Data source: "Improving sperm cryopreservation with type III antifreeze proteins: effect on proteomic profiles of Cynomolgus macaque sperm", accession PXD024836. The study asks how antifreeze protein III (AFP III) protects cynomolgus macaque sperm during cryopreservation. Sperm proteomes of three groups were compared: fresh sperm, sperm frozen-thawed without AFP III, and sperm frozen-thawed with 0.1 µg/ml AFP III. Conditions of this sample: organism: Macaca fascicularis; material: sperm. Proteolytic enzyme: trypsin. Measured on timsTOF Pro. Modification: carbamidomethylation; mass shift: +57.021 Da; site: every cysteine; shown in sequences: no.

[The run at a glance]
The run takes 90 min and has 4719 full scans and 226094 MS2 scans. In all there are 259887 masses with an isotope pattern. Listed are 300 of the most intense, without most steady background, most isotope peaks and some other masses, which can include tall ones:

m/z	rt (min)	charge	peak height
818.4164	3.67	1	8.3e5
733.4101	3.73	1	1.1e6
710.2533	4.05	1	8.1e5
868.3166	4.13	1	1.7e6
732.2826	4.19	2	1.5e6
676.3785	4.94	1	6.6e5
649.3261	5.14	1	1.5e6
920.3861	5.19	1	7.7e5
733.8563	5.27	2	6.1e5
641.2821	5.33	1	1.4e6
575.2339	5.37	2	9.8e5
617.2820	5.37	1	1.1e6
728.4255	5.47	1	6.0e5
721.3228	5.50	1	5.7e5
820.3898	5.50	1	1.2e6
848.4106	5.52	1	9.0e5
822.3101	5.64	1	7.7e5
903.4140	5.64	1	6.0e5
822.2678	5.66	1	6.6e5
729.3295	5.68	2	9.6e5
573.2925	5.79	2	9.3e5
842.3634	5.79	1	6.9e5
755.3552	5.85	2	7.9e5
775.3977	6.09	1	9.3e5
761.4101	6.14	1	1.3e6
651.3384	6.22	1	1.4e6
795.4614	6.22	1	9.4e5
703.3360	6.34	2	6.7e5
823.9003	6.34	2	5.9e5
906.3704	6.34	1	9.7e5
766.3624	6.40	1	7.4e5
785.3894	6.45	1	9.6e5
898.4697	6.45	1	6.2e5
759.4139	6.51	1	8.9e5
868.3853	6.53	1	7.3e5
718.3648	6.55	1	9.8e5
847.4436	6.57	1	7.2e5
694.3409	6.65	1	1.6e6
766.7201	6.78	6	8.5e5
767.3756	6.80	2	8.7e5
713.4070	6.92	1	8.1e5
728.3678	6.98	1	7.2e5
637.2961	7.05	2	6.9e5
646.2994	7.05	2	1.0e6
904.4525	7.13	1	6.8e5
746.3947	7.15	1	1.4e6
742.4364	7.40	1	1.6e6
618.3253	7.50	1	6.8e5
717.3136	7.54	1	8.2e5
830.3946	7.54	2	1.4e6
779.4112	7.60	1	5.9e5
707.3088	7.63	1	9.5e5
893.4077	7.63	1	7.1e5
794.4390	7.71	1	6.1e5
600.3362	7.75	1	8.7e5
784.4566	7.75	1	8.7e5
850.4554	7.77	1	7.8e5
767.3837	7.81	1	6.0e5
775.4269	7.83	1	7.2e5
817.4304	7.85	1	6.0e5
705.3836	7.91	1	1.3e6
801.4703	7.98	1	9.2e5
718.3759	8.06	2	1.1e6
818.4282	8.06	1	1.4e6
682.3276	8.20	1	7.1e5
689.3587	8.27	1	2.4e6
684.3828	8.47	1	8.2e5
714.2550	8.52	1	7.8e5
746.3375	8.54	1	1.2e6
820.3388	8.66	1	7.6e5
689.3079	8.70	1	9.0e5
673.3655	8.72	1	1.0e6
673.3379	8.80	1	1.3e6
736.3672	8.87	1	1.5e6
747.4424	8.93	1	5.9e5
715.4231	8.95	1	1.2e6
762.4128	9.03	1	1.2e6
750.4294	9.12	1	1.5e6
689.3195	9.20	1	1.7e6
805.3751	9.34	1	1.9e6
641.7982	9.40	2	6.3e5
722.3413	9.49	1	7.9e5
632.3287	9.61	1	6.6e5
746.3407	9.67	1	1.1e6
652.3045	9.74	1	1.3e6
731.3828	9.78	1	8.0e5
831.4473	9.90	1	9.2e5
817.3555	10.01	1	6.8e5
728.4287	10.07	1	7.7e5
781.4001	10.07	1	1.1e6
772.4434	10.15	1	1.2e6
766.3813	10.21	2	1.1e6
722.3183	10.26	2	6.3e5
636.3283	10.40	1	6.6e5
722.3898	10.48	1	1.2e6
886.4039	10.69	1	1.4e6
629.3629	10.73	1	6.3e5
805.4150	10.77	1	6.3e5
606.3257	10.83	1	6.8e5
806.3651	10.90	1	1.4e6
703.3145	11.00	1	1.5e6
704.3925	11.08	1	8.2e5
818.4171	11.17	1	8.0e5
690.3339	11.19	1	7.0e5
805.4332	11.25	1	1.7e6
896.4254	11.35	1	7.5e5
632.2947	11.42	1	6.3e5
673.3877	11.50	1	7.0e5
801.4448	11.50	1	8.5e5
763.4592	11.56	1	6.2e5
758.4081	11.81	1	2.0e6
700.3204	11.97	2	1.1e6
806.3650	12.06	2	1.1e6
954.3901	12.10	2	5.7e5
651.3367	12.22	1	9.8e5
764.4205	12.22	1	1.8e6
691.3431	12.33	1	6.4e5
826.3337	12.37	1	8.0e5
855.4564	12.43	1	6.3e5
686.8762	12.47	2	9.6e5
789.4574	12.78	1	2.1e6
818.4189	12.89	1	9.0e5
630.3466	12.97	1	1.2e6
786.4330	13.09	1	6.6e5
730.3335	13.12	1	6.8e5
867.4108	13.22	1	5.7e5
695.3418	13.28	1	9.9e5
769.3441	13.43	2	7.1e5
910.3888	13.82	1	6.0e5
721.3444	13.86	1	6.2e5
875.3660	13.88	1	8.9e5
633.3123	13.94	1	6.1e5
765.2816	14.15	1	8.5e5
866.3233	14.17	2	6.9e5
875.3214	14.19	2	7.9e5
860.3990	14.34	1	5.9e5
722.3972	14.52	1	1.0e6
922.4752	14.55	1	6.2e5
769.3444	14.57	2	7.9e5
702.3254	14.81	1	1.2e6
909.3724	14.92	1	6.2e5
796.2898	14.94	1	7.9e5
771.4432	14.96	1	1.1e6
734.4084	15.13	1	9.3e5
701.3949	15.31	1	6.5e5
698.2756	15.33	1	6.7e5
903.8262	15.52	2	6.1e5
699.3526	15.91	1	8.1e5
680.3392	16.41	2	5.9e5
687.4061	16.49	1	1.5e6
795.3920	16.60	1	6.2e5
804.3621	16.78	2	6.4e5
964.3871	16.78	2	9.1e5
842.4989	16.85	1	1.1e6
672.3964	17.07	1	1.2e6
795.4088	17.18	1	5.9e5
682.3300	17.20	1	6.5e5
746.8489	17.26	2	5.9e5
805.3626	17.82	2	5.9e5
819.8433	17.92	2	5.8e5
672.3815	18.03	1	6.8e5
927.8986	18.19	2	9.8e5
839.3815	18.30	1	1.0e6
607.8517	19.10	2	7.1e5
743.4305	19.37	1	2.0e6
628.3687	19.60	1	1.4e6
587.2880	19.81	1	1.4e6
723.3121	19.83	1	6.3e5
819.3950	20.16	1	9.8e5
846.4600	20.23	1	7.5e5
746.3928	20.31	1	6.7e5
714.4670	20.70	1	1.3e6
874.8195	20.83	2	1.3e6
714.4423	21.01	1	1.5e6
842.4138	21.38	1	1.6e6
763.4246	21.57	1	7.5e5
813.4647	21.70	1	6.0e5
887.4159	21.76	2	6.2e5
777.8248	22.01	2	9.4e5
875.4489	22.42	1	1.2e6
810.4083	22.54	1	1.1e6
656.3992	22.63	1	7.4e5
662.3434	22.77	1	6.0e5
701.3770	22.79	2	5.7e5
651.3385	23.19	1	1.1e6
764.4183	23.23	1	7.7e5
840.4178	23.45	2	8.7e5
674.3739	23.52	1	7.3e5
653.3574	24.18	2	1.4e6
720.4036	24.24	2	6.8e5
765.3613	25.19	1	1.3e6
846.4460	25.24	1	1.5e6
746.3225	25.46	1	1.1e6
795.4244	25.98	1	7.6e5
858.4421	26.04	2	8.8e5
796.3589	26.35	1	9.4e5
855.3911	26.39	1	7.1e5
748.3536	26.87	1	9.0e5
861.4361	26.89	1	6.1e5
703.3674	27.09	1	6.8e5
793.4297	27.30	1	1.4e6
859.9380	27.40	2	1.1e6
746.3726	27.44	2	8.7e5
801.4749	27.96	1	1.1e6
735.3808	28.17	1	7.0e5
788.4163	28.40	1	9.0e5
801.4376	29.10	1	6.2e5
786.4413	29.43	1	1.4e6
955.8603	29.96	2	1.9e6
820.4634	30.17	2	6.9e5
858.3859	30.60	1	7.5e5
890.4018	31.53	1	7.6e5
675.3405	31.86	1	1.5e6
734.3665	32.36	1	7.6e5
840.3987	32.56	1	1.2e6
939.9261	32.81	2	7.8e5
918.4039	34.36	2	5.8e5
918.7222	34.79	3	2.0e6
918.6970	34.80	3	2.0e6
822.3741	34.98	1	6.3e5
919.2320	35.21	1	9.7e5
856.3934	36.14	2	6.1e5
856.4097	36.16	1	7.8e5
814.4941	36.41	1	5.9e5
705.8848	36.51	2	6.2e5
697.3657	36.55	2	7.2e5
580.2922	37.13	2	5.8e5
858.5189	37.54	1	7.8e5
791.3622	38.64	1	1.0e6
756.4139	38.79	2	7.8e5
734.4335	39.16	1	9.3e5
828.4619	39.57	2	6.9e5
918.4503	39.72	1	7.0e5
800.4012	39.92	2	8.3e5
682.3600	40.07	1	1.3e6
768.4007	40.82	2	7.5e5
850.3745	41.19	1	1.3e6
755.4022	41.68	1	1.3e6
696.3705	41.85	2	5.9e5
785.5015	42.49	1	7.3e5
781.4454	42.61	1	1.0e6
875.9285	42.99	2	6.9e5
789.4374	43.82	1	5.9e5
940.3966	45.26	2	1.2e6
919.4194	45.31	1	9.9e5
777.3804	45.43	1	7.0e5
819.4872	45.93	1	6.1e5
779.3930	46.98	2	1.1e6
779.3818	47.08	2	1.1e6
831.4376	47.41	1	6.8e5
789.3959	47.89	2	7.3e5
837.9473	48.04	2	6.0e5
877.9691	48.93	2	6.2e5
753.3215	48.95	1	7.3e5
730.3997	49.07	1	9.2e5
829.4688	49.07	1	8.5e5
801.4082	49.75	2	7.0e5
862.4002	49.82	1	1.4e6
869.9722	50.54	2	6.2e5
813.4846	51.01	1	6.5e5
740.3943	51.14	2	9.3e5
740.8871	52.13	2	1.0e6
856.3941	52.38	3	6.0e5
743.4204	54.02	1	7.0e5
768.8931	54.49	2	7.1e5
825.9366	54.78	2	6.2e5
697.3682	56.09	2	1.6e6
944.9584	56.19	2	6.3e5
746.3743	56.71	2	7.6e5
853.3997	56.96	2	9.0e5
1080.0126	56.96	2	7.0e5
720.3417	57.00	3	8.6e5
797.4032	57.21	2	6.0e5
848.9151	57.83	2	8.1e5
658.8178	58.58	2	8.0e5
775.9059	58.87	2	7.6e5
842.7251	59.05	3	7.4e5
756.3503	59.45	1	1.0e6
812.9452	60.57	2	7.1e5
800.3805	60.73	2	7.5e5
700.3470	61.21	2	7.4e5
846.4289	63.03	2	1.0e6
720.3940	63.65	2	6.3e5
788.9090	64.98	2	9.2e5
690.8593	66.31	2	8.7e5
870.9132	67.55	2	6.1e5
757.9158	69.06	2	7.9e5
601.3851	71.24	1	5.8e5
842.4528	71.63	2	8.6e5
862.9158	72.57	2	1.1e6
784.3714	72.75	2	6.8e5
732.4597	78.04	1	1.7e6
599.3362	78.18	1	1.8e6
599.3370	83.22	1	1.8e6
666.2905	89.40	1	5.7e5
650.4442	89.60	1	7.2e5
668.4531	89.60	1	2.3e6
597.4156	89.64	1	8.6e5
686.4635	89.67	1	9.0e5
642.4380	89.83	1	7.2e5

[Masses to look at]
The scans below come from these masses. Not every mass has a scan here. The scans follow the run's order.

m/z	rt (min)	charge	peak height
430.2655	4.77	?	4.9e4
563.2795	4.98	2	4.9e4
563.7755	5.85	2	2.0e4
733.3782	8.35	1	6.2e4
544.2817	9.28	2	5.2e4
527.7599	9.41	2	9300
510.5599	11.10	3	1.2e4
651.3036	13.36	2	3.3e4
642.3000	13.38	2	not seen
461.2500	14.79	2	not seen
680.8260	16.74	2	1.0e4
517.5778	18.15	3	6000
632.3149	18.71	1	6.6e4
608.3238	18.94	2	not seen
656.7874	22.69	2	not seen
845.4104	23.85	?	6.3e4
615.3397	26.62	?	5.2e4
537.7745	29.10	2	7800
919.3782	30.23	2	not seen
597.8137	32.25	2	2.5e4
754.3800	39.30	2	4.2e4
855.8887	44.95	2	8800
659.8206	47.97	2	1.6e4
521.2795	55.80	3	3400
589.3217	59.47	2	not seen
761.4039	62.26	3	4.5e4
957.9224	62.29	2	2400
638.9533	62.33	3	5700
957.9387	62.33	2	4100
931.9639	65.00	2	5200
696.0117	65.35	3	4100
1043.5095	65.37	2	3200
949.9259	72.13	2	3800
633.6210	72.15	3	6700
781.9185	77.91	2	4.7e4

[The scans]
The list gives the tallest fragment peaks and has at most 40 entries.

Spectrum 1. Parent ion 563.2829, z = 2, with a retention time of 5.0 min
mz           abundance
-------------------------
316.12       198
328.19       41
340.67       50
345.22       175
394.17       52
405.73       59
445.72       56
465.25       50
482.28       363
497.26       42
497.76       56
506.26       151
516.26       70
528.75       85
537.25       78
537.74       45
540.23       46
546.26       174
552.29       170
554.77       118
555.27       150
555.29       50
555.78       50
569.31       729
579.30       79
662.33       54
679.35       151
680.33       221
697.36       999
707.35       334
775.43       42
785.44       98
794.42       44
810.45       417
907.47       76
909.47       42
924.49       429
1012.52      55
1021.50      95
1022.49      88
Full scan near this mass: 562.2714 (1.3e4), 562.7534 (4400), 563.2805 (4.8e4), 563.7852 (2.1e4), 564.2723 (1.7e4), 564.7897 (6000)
Ion assignments: [(316.12, "b3"), (328.19, "y3-NH3"), (340.67, "y6-NH3++"), (345.22, "y3"), (405.73, "y7++"), (465.25, "y4-NH3"), (482.28, "y4"), (497.26, "y9-H2O++"), (506.26, "y9++"), (540.23, "b5-NH3"), (552.29, "y5-NH3"), (554.77, "precursor-NH3++"), (555.27, "precursor-NH3++ 13C"), (569.31, "y5"), (679.35, "y6-H2O"), (680.33, "y6-NH3"), (697.36, "y6"), (810.45, "y7"), (907.47, "y8-NH3"), (924.49, "y8")]
Interpretation: NSNLQSHGIR (confidence 0.99)

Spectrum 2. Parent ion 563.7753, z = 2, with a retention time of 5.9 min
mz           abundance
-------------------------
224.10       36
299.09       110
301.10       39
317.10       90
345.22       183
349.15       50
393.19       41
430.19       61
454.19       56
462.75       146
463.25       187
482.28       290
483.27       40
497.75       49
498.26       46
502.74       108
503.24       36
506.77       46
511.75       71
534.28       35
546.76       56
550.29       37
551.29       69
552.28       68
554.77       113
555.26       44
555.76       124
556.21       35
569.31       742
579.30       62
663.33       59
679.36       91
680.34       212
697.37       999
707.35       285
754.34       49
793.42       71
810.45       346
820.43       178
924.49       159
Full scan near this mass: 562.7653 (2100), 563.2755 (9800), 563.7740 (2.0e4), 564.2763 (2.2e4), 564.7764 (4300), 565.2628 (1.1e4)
Relative to scan 1, the neutral mass is about 0.98 Da heavier. Recurring here: that scan's y3, y4, y5, y6, y7 and y8. Moved by the same mass: scan 1's b3 to 317.10.
Ion assignments: [(299.09, "b3-H2O"), (317.10, "b3"), (345.22, "y3"), (430.19, "b4"), (462.75, "y8++"), (482.28, "y4"), (497.75, "y9-NH3++"), (551.29, "y5-H2O"), (552.28, "y5-NH3"), (554.77, "precursor-H2O++"), (555.26, "precursor-NH3++"), (569.31, "y5"), (679.36, "y6-H2O"), (680.34, "y6-NH3"), (697.37, "y6"), (793.42, "y7-NH3"), (810.45, "y7"), (924.49, "y8")]
Interpretation: N(deam)SNLQSHGIR (confidence 0.95)

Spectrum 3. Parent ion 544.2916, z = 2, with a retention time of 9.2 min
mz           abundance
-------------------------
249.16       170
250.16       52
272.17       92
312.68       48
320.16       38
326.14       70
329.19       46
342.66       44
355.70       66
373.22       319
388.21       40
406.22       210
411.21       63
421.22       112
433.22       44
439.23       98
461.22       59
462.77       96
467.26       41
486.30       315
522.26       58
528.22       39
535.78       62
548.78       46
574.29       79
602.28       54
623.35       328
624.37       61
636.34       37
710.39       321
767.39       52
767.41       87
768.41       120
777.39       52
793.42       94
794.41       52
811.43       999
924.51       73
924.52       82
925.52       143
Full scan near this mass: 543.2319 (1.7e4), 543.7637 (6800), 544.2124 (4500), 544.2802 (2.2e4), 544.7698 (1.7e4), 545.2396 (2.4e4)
Ion assignments: [(249.16, "a2"), (272.17, "y2"), (326.14, "internal TSH"), (355.70, "y6++"), (373.22, "y3"), (406.22, "y7++"), (439.23, "internal LTSH"), (462.77, "y8++"), (486.30, "y4"), (535.78, "precursor-NH3++"), (574.29, "a5"), (602.28, "b5"), (623.35, "y5"), (710.39, "y6"), (793.42, "y7-H2O"), (794.41, "y7-NH3"), (811.43, "y7"), (924.52, "y8")]
Interpretation: YLTSHLTPR (confidence 0.99)

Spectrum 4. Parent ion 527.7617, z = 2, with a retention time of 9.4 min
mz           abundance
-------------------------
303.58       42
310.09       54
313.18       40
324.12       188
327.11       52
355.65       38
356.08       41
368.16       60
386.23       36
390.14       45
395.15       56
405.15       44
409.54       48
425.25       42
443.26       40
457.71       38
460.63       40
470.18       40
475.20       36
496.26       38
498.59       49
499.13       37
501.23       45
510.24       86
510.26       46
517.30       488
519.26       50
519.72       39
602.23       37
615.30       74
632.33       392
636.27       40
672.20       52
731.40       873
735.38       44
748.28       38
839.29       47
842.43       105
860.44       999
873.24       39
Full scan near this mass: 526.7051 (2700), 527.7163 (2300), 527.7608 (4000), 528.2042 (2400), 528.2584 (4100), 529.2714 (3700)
Ion assignments: [(443.26, "y4-NH3"), (517.30, "y5"), (519.26, "precursor-NH3++"), (615.30, "y6-NH3"), (632.33, "y6"), (731.40, "y7"), (842.43, "y8-H2O"), (860.44, "y8")]
Interpretation: GHEVDGSVVR (confidence 0.55)

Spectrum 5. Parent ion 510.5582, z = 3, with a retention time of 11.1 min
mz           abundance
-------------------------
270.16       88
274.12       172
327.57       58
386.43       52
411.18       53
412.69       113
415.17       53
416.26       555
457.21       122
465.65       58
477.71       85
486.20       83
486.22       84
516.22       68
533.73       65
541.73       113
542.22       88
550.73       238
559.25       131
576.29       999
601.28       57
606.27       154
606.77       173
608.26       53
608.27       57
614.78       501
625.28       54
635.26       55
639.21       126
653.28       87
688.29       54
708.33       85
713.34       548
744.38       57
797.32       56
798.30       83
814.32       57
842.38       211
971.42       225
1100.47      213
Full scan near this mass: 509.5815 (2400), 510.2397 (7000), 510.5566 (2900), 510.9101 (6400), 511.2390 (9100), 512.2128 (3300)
Ion assignments: [(274.12, "a2"), (411.18, "internal HCL"), (412.69, "y6-H2O++"), (416.26, "y3"), (486.22, "y7++"), (516.22, "internal KEEE"), (541.73, "y8-H2O++"), (542.22, "b4-NH3"), (550.73, "y8++"), (559.25, "b4"), (576.29, "y4"), (606.27, "y9-NH3++"), (606.77, "y9-NH3++ 13C"), (614.78, "y9++"), (688.29, "b5"), (713.34, "y5"), (842.38, "y6"), (971.42, "y7"), (1100.47, "y8")]
Interpretation: DWKEEEHCLQR (confidence 0.99)

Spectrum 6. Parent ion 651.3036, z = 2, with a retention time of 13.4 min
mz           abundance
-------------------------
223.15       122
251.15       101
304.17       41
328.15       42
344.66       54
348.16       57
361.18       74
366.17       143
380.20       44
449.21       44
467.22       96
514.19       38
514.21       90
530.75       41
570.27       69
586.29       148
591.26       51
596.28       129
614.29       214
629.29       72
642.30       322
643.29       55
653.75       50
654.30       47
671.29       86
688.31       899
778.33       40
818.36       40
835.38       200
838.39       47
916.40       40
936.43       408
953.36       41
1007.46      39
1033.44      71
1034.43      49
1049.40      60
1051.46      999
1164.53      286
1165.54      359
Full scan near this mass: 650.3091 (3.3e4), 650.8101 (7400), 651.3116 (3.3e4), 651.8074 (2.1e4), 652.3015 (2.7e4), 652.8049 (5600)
Ion assignments: [(223.15, "a2"), (251.15, "b2"), (328.15, "internal PTE"), (344.66, "y6++"), (348.16, "b3-H2O"), (361.18, "y3"), (366.17, "b3"), (449.21, "b4-H2O"), (467.22, "b4"), (591.26, "y5"), (596.28, "b5-H2O"), (614.29, "b5"), (642.30, "precursor-H2O++"), (671.29, "y6-NH3"), (688.31, "y6"), (818.36, "y7-NH3"), (835.38, "y7"), (936.43, "y8"), (1033.44, "y9-H2O"), (1034.43, "y9-NH3"), (1051.46, "y9"), (1164.53, "y10"), (1165.54, "y10 13C")]
Interpretation: HLDTFPTEADR (confidence 0.99)

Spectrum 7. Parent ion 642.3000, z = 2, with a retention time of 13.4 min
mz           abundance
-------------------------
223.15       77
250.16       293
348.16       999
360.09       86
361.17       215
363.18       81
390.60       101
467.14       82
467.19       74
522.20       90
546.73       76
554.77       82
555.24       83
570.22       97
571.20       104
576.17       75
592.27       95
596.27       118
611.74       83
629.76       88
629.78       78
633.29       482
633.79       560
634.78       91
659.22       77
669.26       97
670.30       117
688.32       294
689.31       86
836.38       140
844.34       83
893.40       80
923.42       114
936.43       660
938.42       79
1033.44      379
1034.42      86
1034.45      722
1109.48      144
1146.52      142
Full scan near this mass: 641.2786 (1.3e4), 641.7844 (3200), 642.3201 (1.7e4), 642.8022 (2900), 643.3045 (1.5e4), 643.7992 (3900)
Relative to scan 6, this peptide measures about 18.01 Da lighter. The peaks in common include scan 6's y3, y6 and y8. Moved by the same mass: scan 6's b3 to 348.16, b5 to 596.27, y9 to 1033.44, y10 to 1146.52.
Ion assignments: [(223.15, "a2"), (348.16, "b3"), (361.17, "y3"), (555.24, "b10++"), (596.27, "b5"), (633.29, "precursor-H2O++"), (633.79, "precursor-NH3++"), (670.30, "y6-H2O"), (688.32, "y6"), (923.42, "b8"), (936.43, "y8"), (1033.44, "y9"), (1109.48, "b10"), (1146.52, "y10")]
Interpretation: HLD(-h2o)TFPTEADR (confidence 0.90)

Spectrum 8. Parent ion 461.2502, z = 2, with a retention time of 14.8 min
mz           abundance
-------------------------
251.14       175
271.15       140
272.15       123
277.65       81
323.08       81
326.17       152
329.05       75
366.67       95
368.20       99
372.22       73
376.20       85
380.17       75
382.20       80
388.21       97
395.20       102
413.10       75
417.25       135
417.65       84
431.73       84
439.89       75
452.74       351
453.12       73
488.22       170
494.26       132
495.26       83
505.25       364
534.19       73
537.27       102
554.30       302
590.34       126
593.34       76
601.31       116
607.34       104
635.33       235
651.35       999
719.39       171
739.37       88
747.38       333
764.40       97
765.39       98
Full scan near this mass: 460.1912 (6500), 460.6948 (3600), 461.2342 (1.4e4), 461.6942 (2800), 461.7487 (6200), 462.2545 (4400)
Ion assignments: [(271.15, "b2"), (277.65, "y4++"), (326.17, "y5++"), (368.20, "b3"), (417.25, "y3"), (452.74, "precursor-NH3++"), (488.22, "b4-NH3"), (505.25, "b4"), (537.27, "y4-NH3"), (554.30, "y4"), (601.31, "b5-NH3"), (651.35, "y5"), (747.38, "b6")]
Interpretation: NRPHLER (confidence 0.85)

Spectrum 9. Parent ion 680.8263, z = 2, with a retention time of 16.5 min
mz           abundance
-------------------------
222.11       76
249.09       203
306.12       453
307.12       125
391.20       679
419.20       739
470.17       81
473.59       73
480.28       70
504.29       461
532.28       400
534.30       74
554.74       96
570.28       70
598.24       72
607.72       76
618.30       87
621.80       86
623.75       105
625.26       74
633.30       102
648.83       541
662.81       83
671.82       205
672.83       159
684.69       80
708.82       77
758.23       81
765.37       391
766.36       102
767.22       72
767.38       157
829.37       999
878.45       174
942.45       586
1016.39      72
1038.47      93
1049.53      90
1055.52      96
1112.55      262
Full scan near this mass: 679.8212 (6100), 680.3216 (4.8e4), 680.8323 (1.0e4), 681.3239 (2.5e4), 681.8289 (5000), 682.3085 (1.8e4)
Ion assignments: [(249.09, "b2"), (306.12, "b3"), (391.20, "a4"), (419.20, "b4"), (504.29, "a5"), (532.28, "b5"), (618.30, "y6-CH4SO"), (648.83, "precursor-CH4SO++"), (671.82, "precursor-H2O++"), (829.37, "y7"), (878.45, "y8-CH4SO"), (942.45, "y8"), (1038.47, "b9-H2O"), (1112.55, "y10")]
Interpretation: (pyro)-EHGLIFM(ox)ETSAK (confidence 0.40)

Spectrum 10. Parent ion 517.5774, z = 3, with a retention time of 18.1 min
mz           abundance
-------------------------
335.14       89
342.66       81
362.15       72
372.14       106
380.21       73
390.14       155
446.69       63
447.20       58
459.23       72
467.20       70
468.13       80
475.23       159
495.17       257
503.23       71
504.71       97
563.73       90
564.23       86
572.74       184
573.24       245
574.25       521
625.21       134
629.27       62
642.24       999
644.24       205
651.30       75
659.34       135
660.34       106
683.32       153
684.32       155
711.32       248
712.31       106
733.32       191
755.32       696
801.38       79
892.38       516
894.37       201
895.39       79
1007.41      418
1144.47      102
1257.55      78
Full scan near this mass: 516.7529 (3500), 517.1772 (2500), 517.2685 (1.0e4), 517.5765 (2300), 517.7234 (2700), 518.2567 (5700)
Ion assignments: [(335.14, "y2"), (446.69, "y6++"), (468.13, "internal FCC"), (495.17, "y3"), (503.23, "internal IHDH"), (563.73, "y8-H2O++"), (564.23, "y8-NH3++"), (572.74, "y8++"), (573.24, "y8++ 13C"), (625.21, "y4-NH3"), (629.27, "y9++"), (642.24, "y4"), (659.34, "b6"), (755.32, "y5"), (892.38, "y6"), (1007.41, "y7"), (1144.47, "y8"), (1257.55, "y9")]
Interpretation: LT(-h2o)PIHDHIFCCR (confidence 0.85)

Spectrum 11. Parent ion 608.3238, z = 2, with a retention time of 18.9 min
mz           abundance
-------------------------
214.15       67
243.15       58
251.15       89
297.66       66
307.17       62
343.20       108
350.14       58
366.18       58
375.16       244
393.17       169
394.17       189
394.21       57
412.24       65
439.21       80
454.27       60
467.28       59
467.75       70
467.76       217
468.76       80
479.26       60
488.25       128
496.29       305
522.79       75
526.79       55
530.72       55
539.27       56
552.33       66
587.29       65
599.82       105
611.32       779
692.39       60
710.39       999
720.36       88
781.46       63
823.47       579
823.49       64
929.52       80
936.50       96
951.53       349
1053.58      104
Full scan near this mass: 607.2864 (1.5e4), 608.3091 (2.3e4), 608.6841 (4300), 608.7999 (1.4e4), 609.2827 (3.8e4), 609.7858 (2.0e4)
Ion assignments: [(251.15, "internal LH"), (297.66, "y5-NH3++"), (343.20, "internal TQL"), (366.18, "y3-NH3"), (375.16, "b3-H2O"), (393.17, "b3"), (412.24, "y7++"), (467.76, "y8-NH3++"), (479.26, "y4-NH3"), (488.25, "b4-H2O"), (496.29, "y4"), (526.79, "y9++"), (599.82, "precursor-NH3++"), (611.32, "y5"), (710.39, "y6"), (720.36, "b6"), (823.47, "y7"), (951.53, "y8")]
Interpretation: YTQLVDLHAR (confidence 0.99)

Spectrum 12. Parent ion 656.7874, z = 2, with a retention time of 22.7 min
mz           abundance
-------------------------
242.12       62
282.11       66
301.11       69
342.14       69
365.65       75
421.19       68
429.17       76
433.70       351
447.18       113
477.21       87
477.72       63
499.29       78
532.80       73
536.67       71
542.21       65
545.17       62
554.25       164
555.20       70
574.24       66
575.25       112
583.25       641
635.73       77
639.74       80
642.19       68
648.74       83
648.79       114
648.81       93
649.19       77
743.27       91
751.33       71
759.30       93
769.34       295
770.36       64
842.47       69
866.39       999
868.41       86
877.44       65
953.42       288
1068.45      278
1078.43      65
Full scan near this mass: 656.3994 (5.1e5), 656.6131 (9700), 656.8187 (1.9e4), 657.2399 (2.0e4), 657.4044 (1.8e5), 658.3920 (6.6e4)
Ion assignments: [(342.14, "b3-H2O"), (429.17, "b4-H2O"), (433.70, "y8++"), (447.18, "b4"), (554.25, "y4"), (574.24, "y11-H2O++"), (583.25, "y11++"), (751.33, "y7-H2O"), (769.34, "y7"), (866.39, "y8"), (953.42, "y9"), (1068.45, "y10")]
Interpretation: FPDSPGGTSYER (confidence 0.99)

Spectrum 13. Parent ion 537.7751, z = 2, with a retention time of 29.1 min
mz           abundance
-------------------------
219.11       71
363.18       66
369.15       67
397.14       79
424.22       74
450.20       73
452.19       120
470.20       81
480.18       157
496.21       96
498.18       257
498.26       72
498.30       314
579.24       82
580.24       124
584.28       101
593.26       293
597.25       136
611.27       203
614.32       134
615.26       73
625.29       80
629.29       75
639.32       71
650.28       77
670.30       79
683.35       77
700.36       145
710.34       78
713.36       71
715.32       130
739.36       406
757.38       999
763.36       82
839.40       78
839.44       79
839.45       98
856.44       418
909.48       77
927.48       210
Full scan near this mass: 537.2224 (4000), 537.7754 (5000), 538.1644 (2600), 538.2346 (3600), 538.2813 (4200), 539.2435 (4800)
Ion assignments: [(219.11, "b2"), (397.14, "internal GSDH"), (498.30, "y4"), (700.36, "y6"), (739.36, "y7-H2O"), (757.38, "y7"), (856.44, "y8"), (909.48, "y9-H2O"), (927.48, "y9")]
Interpretation: FAVGSDHTLK (confidence 0.99)

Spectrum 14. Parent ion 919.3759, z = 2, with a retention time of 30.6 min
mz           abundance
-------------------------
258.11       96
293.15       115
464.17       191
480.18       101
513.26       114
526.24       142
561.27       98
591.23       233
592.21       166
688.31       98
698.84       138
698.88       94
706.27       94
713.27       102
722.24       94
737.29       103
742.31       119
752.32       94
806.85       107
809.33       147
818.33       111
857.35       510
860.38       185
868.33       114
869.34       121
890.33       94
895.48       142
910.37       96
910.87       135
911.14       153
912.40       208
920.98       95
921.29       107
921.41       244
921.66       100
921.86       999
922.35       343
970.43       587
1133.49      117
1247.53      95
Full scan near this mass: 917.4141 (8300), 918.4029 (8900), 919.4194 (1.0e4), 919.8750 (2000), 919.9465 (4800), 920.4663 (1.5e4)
Ion assignments: [(526.24, "y4"), (591.23, "b5"), (688.31, "y11++"), (742.31, "y6"), (809.33, "y13-H2O++"), (818.33, "y13++"), (857.35, "y7"), (868.33, "b7"), (869.34, "b7 13C"), (910.37, "precursor-H2O++"), (910.87, "precursor-NH3++"), (970.43, "y8"), (1133.49, "y9"), (1247.53, "y10")]
Interpretation: MAMEQNYIDSEYESK (confidence 0.99)

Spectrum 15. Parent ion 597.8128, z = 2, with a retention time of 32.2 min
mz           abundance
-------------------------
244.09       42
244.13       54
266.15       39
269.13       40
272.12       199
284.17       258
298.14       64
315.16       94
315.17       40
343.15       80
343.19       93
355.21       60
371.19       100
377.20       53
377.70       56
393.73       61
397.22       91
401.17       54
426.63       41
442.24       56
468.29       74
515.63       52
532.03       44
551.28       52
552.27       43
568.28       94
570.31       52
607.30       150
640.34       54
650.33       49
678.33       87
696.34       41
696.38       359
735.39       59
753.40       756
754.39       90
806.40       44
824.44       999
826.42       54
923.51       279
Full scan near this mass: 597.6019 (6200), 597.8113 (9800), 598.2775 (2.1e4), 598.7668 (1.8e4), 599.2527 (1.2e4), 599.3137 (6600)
Ion assignments: [(244.13, "a3"), (272.12, "b3"), (284.17, "y2"), (343.19, "a4"), (355.21, "y3"), (371.19, "b4"), (377.20, "y7++"), (468.29, "y4"), (696.38, "y6"), (753.40, "y7"), (824.44, "y8"), (923.51, "y9")]
Interpretation: GDVVAGPMLAHK (confidence 0.99)

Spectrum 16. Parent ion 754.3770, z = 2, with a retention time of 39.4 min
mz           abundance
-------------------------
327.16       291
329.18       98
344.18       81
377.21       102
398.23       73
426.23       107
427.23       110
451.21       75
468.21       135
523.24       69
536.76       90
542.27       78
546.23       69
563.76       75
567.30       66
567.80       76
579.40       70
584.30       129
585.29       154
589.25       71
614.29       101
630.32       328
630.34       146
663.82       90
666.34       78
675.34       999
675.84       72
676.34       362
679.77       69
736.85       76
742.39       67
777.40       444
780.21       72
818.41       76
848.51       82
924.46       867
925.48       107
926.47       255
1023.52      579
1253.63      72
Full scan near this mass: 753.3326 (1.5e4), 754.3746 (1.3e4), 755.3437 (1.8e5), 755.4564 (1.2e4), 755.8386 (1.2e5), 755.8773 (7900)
Ion assignments: [(327.16, "internal PTQ"), (329.18, "internal TQV"), (426.23, "internal PTQV"), (468.21, "b5-NH3"), (584.30, "b6"), (630.34, "y6"), (666.34, "y12-H2O++"), (675.34, "y12++"), (777.40, "y7"), (924.46, "y8"), (1023.52, "y9")]
Interpretation: ASPTQVFFNGANVR (confidence 0.90)

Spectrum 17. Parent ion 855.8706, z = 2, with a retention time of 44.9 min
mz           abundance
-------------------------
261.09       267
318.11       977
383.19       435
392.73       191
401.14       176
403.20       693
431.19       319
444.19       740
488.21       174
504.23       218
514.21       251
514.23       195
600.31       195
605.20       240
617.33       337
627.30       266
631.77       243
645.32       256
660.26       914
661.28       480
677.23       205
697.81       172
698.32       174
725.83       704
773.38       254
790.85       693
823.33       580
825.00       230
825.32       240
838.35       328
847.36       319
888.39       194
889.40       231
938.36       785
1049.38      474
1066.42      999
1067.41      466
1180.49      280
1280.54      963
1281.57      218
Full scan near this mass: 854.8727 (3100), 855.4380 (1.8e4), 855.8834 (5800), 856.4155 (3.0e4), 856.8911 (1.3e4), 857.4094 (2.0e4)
Ion assignments: [(261.09, "b2"), (318.11, "b3"), (403.20, "a4"), (431.19, "b4"), (444.19, "y3"), (514.23, "b5-H2O"), (617.33, "a6"), (627.30, "b6-H2O"), (631.77, "y10-H2O++"), (645.32, "b6"), (660.26, "y5"), (725.83, "y12++"), (773.38, "b7"), (823.33, "y6"), (847.36, "precursor-NH3++"), (888.39, "b8"), (938.36, "y7"), (1049.38, "y8-NH3"), (1066.42, "y8"), (1280.54, "y10")]
Interpretation: MEGLTLQDYSEHCK (confidence 0.99)

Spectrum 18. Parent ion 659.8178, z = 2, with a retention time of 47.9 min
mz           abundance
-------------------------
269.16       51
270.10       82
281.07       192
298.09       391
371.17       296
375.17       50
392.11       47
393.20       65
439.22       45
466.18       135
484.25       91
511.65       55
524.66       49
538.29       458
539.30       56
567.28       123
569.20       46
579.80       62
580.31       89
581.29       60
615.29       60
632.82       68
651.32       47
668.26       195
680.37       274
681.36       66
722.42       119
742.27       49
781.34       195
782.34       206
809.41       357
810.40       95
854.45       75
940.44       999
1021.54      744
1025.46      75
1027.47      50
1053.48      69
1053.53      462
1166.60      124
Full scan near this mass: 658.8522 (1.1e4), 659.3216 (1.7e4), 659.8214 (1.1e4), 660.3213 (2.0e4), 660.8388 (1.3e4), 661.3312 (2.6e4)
Ion assignments: [(270.10, "a2"), (298.09, "b2"), (371.17, "internal PAMA"), (466.18, "b4"), (484.25, "internal PAMAL"), (538.29, "y4"), (579.80, "y10++"), (580.31, "y10++ 13C"), (668.26, "b6"), (722.42, "y6"), (781.34, "b7"), (1021.54, "y9"), (1025.46, "b9")]
Interpretation: CHPAMALPFFK (confidence 0.99)

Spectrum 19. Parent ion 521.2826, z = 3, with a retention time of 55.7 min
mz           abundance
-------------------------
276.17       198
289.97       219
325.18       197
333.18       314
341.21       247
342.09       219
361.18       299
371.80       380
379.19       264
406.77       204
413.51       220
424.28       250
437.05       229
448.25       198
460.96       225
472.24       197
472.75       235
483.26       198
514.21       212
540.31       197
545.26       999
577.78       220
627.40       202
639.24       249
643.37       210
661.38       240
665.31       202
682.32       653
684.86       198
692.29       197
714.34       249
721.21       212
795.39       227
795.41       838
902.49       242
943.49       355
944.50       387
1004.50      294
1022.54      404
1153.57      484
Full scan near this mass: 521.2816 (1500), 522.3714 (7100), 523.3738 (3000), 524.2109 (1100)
Ion assignments: [(276.17, "y2"), (333.18, "y3"), (540.31, "b5"), (545.26, "y5"), (665.31, "y6-NH3"), (682.32, "y6"), (795.41, "y7"), (1004.50, "y9-H2O"), (1022.54, "y9"), (1153.57, "y10")]
Interpretation: PVVIMQVIHPDGTR (confidence 0.99)

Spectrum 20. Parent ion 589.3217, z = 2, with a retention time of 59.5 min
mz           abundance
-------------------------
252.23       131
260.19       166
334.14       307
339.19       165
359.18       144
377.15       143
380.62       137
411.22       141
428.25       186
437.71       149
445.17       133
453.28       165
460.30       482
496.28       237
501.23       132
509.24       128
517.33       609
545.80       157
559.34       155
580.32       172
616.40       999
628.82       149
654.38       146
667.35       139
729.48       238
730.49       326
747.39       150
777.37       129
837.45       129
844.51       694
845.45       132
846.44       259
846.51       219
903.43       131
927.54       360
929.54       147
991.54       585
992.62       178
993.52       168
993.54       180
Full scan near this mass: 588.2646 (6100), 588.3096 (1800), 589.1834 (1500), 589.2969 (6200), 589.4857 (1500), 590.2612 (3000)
Ion assignments: [(260.19, "y2"), (334.14, "b3"), (460.30, "y4"), (496.28, "y9++"), (517.33, "y5"), (545.80, "y10++"), (580.32, "precursor-H2O++"), (616.40, "y6"), (729.48, "y7"), (844.51, "y8"), (927.54, "y9-CH4SO"), (991.54, "y9")]
Interpretation: SVM(ox)DLVGSILK (confidence 0.99)

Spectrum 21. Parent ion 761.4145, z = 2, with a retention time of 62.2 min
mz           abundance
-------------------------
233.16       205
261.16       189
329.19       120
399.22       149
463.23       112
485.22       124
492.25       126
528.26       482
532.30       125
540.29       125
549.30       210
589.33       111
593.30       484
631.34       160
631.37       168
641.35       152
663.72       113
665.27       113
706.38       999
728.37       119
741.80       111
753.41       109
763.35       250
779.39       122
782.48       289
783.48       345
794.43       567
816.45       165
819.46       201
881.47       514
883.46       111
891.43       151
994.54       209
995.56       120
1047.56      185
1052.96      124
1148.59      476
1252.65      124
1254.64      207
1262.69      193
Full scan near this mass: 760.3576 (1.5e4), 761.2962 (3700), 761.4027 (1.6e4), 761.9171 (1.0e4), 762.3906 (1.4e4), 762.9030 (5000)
Ion assignments: [(233.16, "a2"), (261.16, "b2"), (329.19, "y3"), (492.25, "y4"), (589.33, "b5"), (593.30, "y5"), (631.34, "y11++"), (706.38, "y6"), (816.45, "b7"), (819.46, "y7"), (1047.56, "y9"), (1148.59, "y10")]
Interpretation: FLLTNNLLTYGPR (confidence 0.99)

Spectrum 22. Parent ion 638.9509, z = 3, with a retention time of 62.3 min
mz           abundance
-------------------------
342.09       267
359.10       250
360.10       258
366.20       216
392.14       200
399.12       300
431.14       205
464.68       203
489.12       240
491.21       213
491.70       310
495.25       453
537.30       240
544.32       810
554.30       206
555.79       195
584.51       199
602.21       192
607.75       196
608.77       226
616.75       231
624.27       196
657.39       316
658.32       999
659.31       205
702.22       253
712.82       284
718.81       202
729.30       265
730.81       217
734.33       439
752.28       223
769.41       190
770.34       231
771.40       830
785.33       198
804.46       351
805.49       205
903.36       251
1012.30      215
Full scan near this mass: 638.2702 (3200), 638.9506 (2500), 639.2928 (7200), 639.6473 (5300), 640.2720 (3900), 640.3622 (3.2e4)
Ion assignments: [(491.21, "b4"), (544.32, "y4"), (657.39, "y5"), (712.82, "y11++"), (770.34, "y12++"), (804.46, "y6")]
Interpretation: VFEDDM(ox)DQDFLHLFK (confidence 0.90)

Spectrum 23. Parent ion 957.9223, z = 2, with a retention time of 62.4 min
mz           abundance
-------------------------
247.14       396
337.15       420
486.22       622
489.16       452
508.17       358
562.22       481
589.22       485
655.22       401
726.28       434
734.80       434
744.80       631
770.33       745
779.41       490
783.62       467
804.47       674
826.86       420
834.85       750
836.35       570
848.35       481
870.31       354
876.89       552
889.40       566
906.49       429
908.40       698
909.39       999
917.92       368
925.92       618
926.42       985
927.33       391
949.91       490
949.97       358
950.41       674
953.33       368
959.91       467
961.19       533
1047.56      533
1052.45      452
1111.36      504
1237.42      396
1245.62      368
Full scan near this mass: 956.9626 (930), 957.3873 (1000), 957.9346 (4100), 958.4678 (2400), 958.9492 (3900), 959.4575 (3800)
Ion assignments: [(247.14, "b2"), (770.33, "y12++"), (804.47, "y6"), (834.85, "y13++"), (908.40, "y14++"), (925.92, "precursor-CH4SO++"), (926.42, "precursor-CH4SO++ 13C"), (1047.56, "y8"), (1111.36, "b9")]
Interpretation: VFEDDM(ox)DQDFLHLFK (confidence 0.90)

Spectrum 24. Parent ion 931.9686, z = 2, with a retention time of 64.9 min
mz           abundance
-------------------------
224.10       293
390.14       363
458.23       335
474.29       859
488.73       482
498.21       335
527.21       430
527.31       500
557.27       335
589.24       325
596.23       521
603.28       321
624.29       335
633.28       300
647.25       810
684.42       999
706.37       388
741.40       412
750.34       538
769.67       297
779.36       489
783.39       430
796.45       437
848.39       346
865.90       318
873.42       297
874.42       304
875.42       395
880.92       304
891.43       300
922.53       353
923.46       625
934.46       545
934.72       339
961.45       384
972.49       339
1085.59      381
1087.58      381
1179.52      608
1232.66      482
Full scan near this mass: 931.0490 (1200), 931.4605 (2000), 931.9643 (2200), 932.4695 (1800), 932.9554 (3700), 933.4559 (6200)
Ion assignments: [(390.14, "internal GCAT"), (474.29, "y4"), (684.42, "y6"), (873.42, "b9-H2O"), (875.42, "y16++"), (891.43, "b9"), (923.46, "precursor-NH3++"), (1085.59, "y9"), (1179.52, "b11"), (1232.66, "y10")]
Interpretation: IAGGCATFLCQPLDVLK (confidence 0.90)

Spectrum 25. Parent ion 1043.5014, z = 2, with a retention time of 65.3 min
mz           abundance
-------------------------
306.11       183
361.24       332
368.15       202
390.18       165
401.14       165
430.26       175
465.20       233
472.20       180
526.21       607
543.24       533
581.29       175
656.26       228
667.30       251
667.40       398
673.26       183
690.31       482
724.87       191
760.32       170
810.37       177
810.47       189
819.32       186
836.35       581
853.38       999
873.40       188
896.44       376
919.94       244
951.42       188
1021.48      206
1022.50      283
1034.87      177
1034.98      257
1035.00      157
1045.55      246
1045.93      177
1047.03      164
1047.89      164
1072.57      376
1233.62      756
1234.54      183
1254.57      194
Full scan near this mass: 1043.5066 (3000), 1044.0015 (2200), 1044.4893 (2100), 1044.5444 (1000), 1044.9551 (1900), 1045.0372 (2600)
Ion assignments: [(306.11, "internal SSM"), (361.24, "y3"), (472.20, "b4"), (526.21, "b5-NH3"), (543.24, "b5"), (690.31, "b6"), (836.35, "b7-NH3"), (853.38, "b7"), (919.94, "b16++"), (1035.00, "precursor-NH3++"), (1233.62, "y11")]
Interpretation: GENK(carb)AFYPEEISSMVLTK (confidence 0.30)

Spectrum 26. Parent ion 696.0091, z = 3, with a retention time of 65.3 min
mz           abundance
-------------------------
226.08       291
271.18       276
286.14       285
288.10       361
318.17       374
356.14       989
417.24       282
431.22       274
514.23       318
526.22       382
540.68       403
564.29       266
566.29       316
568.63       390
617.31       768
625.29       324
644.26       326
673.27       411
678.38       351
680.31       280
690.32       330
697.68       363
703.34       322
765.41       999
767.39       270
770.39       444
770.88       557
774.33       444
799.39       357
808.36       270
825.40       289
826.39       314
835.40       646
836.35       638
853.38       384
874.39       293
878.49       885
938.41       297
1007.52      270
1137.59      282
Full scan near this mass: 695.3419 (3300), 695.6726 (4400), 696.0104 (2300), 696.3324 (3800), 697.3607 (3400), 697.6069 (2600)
Ion assignments: [(526.22, "b5-NH3"), (617.31, "y11++"), (673.27, "b6-NH3"), (678.38, "y6"), (690.32, "b6"), (765.41, "y7"), (799.39, "y14-NH3++"), (836.35, "b7-NH3"), (853.38, "b7"), (878.49, "y8"), (1007.52, "y9")]
Interpretation: GENK(carb)AFYPEEISSMVLTK (confidence 0.20); (carb)-GENKAFYPEEISSMVLTK (confidence 0.10)
Localization is not certain.

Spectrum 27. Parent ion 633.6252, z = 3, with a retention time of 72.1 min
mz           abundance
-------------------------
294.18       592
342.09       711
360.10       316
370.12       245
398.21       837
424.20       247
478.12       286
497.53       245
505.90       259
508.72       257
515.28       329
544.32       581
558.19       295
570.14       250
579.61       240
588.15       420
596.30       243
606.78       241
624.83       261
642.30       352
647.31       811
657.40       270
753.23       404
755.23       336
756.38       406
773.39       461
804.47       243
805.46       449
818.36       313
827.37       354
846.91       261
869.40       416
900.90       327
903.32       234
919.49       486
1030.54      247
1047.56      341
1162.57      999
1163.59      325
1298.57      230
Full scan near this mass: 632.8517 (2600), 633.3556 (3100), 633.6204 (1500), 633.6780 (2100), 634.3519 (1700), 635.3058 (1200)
Compared with scan 22, this peptide measures about 15.98 Da lighter. Shared peaks include scan 22's y4, y5 and y6.
Ion assignments: [(294.18, "y2"), (342.09, "internal EDD-H2O"), (360.10, "internal EDD"), (515.28, "y8-H2O++"), (544.32, "y4"), (647.31, "y10++"), (657.40, "y5"), (804.47, "y6"), (818.36, "y13-NH3++"), (919.49, "y7"), (1030.54, "y8-NH3"), (1047.56, "y8"), (1162.57, "y9")]
Interpretation: VFEDDMDQDFLHLFK (confidence 0.90)

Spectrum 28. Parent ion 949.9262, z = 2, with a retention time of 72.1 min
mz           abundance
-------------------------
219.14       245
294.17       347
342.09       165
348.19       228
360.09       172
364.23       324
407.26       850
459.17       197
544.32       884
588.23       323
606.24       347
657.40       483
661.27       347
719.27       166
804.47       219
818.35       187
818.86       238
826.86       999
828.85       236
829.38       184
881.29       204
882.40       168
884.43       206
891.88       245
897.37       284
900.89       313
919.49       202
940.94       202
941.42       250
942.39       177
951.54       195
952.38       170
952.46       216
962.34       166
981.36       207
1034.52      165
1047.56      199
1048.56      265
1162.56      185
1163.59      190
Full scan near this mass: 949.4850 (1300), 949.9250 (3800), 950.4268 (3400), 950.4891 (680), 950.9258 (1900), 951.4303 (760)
Same neutral mass as scan 27, in a different charge state and at about the same time. The peaks in common include scan 27's y2, y4, y5, y6, y7, y8 and y9.
Ion assignments: [(219.14, "a2"), (294.17, "y2"), (348.19, "a3"), (364.23, "internal LHL"), (407.26, "y3"), (544.32, "y4"), (588.23, "b5-H2O"), (606.24, "b5"), (657.40, "y5"), (719.27, "b6-H2O"), (804.47, "y6"), (818.35, "y13-NH3++"), (826.86, "y13++"), (891.88, "y14-NH3++"), (919.49, "y7"), (940.94, "precursor-H2O++"), (941.42, "precursor-NH3++"), (962.34, "b8-H2O"), (1047.56, "y8"), (1162.56, "y9")]
Interpretation: VFEDDMDQDFLHLFK (confidence 0.99)

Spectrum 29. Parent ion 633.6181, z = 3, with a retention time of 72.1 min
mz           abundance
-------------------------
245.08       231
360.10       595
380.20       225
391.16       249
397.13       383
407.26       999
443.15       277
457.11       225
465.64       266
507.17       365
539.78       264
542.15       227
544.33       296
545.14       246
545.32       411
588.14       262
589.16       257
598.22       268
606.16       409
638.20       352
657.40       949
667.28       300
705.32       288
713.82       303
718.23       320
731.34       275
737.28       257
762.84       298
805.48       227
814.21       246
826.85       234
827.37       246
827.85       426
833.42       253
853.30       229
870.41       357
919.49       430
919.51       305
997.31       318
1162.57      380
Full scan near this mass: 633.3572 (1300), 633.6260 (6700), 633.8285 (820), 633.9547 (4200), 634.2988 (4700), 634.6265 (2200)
Same neutral mass as scan 28, in a different charge state and at about the same time. Shared peaks include scan 28's y3, y4, y5, y7, y9 and y13++.
Ion assignments: [(391.16, "internal QDF"), (407.26, "y3"), (544.33, "y4"), (657.40, "y5"), (737.28, "b6"), (826.85, "y13++"), (919.51, "y7"), (1162.57, "y9")]
Interpretation: VFEDDMDQDFLHLFK (confidence 0.90)

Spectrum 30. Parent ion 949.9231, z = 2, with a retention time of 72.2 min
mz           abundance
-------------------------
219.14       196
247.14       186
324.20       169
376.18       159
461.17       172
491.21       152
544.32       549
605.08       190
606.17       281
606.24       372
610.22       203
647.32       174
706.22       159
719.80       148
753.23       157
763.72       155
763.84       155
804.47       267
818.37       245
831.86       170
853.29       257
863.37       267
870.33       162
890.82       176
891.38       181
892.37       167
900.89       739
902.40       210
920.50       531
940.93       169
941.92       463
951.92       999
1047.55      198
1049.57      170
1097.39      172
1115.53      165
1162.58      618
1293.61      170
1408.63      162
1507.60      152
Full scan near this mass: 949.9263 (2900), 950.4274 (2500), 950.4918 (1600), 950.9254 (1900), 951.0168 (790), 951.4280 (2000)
The same precursor as scan 28 and at about the same time. Shared peaks include scan 28's b5, y4, y6, y8 and y9.
Ion assignments: [(219.14, "a2"), (247.14, "b2"), (376.18, "b3"), (491.21, "b4"), (544.32, "y4"), (606.24, "b5"), (647.32, "y10++"), (804.47, "y6"), (891.38, "y14-H2O++"), (940.93, "precursor-H2O++"), (1047.55, "y8"), (1162.58, "y9"), (1293.61, "y10"), (1408.63, "y11")]
Interpretation: VFEDDMDQDFLHLFK (confidence 0.90)

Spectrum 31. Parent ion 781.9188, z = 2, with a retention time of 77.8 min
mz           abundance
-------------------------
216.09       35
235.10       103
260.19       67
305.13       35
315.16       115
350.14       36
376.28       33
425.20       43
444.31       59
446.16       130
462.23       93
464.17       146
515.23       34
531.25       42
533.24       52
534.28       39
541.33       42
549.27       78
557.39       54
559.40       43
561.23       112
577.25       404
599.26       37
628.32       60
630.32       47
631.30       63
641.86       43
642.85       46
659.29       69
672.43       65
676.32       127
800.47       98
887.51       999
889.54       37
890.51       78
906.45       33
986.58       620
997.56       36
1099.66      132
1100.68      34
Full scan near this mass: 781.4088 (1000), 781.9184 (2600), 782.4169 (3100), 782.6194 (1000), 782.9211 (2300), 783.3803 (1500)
Ion assignments: [(216.09, "internal SQ"), (235.10, "a2"), (260.19, "y2"), (315.16, "internal SNL"), (444.31, "y4"), (446.16, "b4-H2O"), (462.23, "internal FSNL"), (464.17, "b4"), (541.33, "y10-H2O++"), (557.39, "y5"), (577.25, "b5"), (641.86, "y12-H2O++"), (659.29, "b6-NH3"), (672.43, "y6"), (676.32, "b6"), (887.51, "y8"), (986.58, "y9"), (1099.66, "y10")]
Interpretation: DFSNLVSQDIALLK (confidence 0.99)

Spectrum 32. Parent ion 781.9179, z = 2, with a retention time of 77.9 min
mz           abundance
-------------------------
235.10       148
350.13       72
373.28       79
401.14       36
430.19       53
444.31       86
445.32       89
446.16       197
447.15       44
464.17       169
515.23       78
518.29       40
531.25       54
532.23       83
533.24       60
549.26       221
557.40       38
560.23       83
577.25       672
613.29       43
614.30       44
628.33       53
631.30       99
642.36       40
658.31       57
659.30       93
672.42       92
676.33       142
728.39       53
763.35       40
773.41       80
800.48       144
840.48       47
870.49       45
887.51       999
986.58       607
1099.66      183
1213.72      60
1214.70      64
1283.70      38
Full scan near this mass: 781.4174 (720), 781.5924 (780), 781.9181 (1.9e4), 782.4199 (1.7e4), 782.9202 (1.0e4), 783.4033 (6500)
The same precursor as scan 31 and at about the same time. The peaks in common include scan 31's b5, b6, y4, y5, y6, y8, y9 and y10.
Ion assignments: [(235.10, "a2"), (350.13, "b3"), (373.28, "y3"), (430.19, "internal VSQD"), (444.31, "y4"), (446.16, "b4-H2O"), (447.15, "b4-NH3"), (464.17, "b4"), (549.26, "a5"), (557.40, "y5"), (560.23, "b5-NH3"), (577.25, "b5"), (642.36, "y12-NH3++"), (658.31, "b6-H2O"), (659.30, "b6-NH3"), (672.42, "y6"), (676.33, "b6"), (763.35, "b7"), (773.41, "precursor-NH3++"), (800.48, "y7"), (870.49, "y8-NH3"), (887.51, "y8"), (986.58, "y9"), (1099.66, "y10"), (1213.72, "y11"), (1283.70, "y12-NH3")]
Interpretation: DFSNLVSQDIALLK (confidence 0.99)

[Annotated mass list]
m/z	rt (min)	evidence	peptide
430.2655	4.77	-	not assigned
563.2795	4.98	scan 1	NSNLQSHGIR
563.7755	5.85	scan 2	N(deam)SNLQSHGIR
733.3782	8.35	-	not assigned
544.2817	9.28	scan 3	YLTSHLTPR
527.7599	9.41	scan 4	GHEVDGSVVR (uncertain)
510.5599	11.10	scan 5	DWKEEEHCLQR
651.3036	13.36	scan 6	HLDTFPTEADR
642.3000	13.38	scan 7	HLD(-h2o)TFPTEADR
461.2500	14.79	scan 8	NRPHLER
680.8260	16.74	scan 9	(pyro)-EHGLIFM(ox)ETSAK (only a guess)
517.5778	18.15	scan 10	LT(-h2o)PIHDHIFCCR
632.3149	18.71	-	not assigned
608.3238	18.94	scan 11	YTQLVDLHAR
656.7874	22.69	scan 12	FPDSPGGTSYER
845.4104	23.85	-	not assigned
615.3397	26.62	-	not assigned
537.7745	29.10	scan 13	FAVGSDHTLK
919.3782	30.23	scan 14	MAMEQNYIDSEYESK
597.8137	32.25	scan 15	GDVVAGPMLAHK
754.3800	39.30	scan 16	ASPTQVFFNGANVR
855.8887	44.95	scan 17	MEGLTLQDYSEHCK
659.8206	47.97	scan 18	CHPAMALPFFK
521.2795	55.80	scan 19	PVVIMQVIHPDGTR
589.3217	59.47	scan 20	SVM(ox)DLVGSILK
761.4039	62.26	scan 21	FLLTNNLLTYGPR
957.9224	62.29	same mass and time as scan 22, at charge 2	VFEDDM(ox)DQDFLHLFK
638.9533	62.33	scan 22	VFEDDM(ox)DQDFLHLFK
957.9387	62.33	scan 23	VFEDDM(ox)DQDFLHLFK
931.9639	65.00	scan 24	IAGGCATFLCQPLDVLK
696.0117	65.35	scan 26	GENK(carb)AFYPEEISSMVLTK (only a guess)
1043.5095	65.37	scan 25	GENK(carb)AFYPEEISSMVLTK (only a guess)
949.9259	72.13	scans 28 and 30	VFEDDMDQDFLHLFK
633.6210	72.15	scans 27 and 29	VFEDDMDQDFLHLFK
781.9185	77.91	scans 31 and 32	DFSNLVSQDIALLK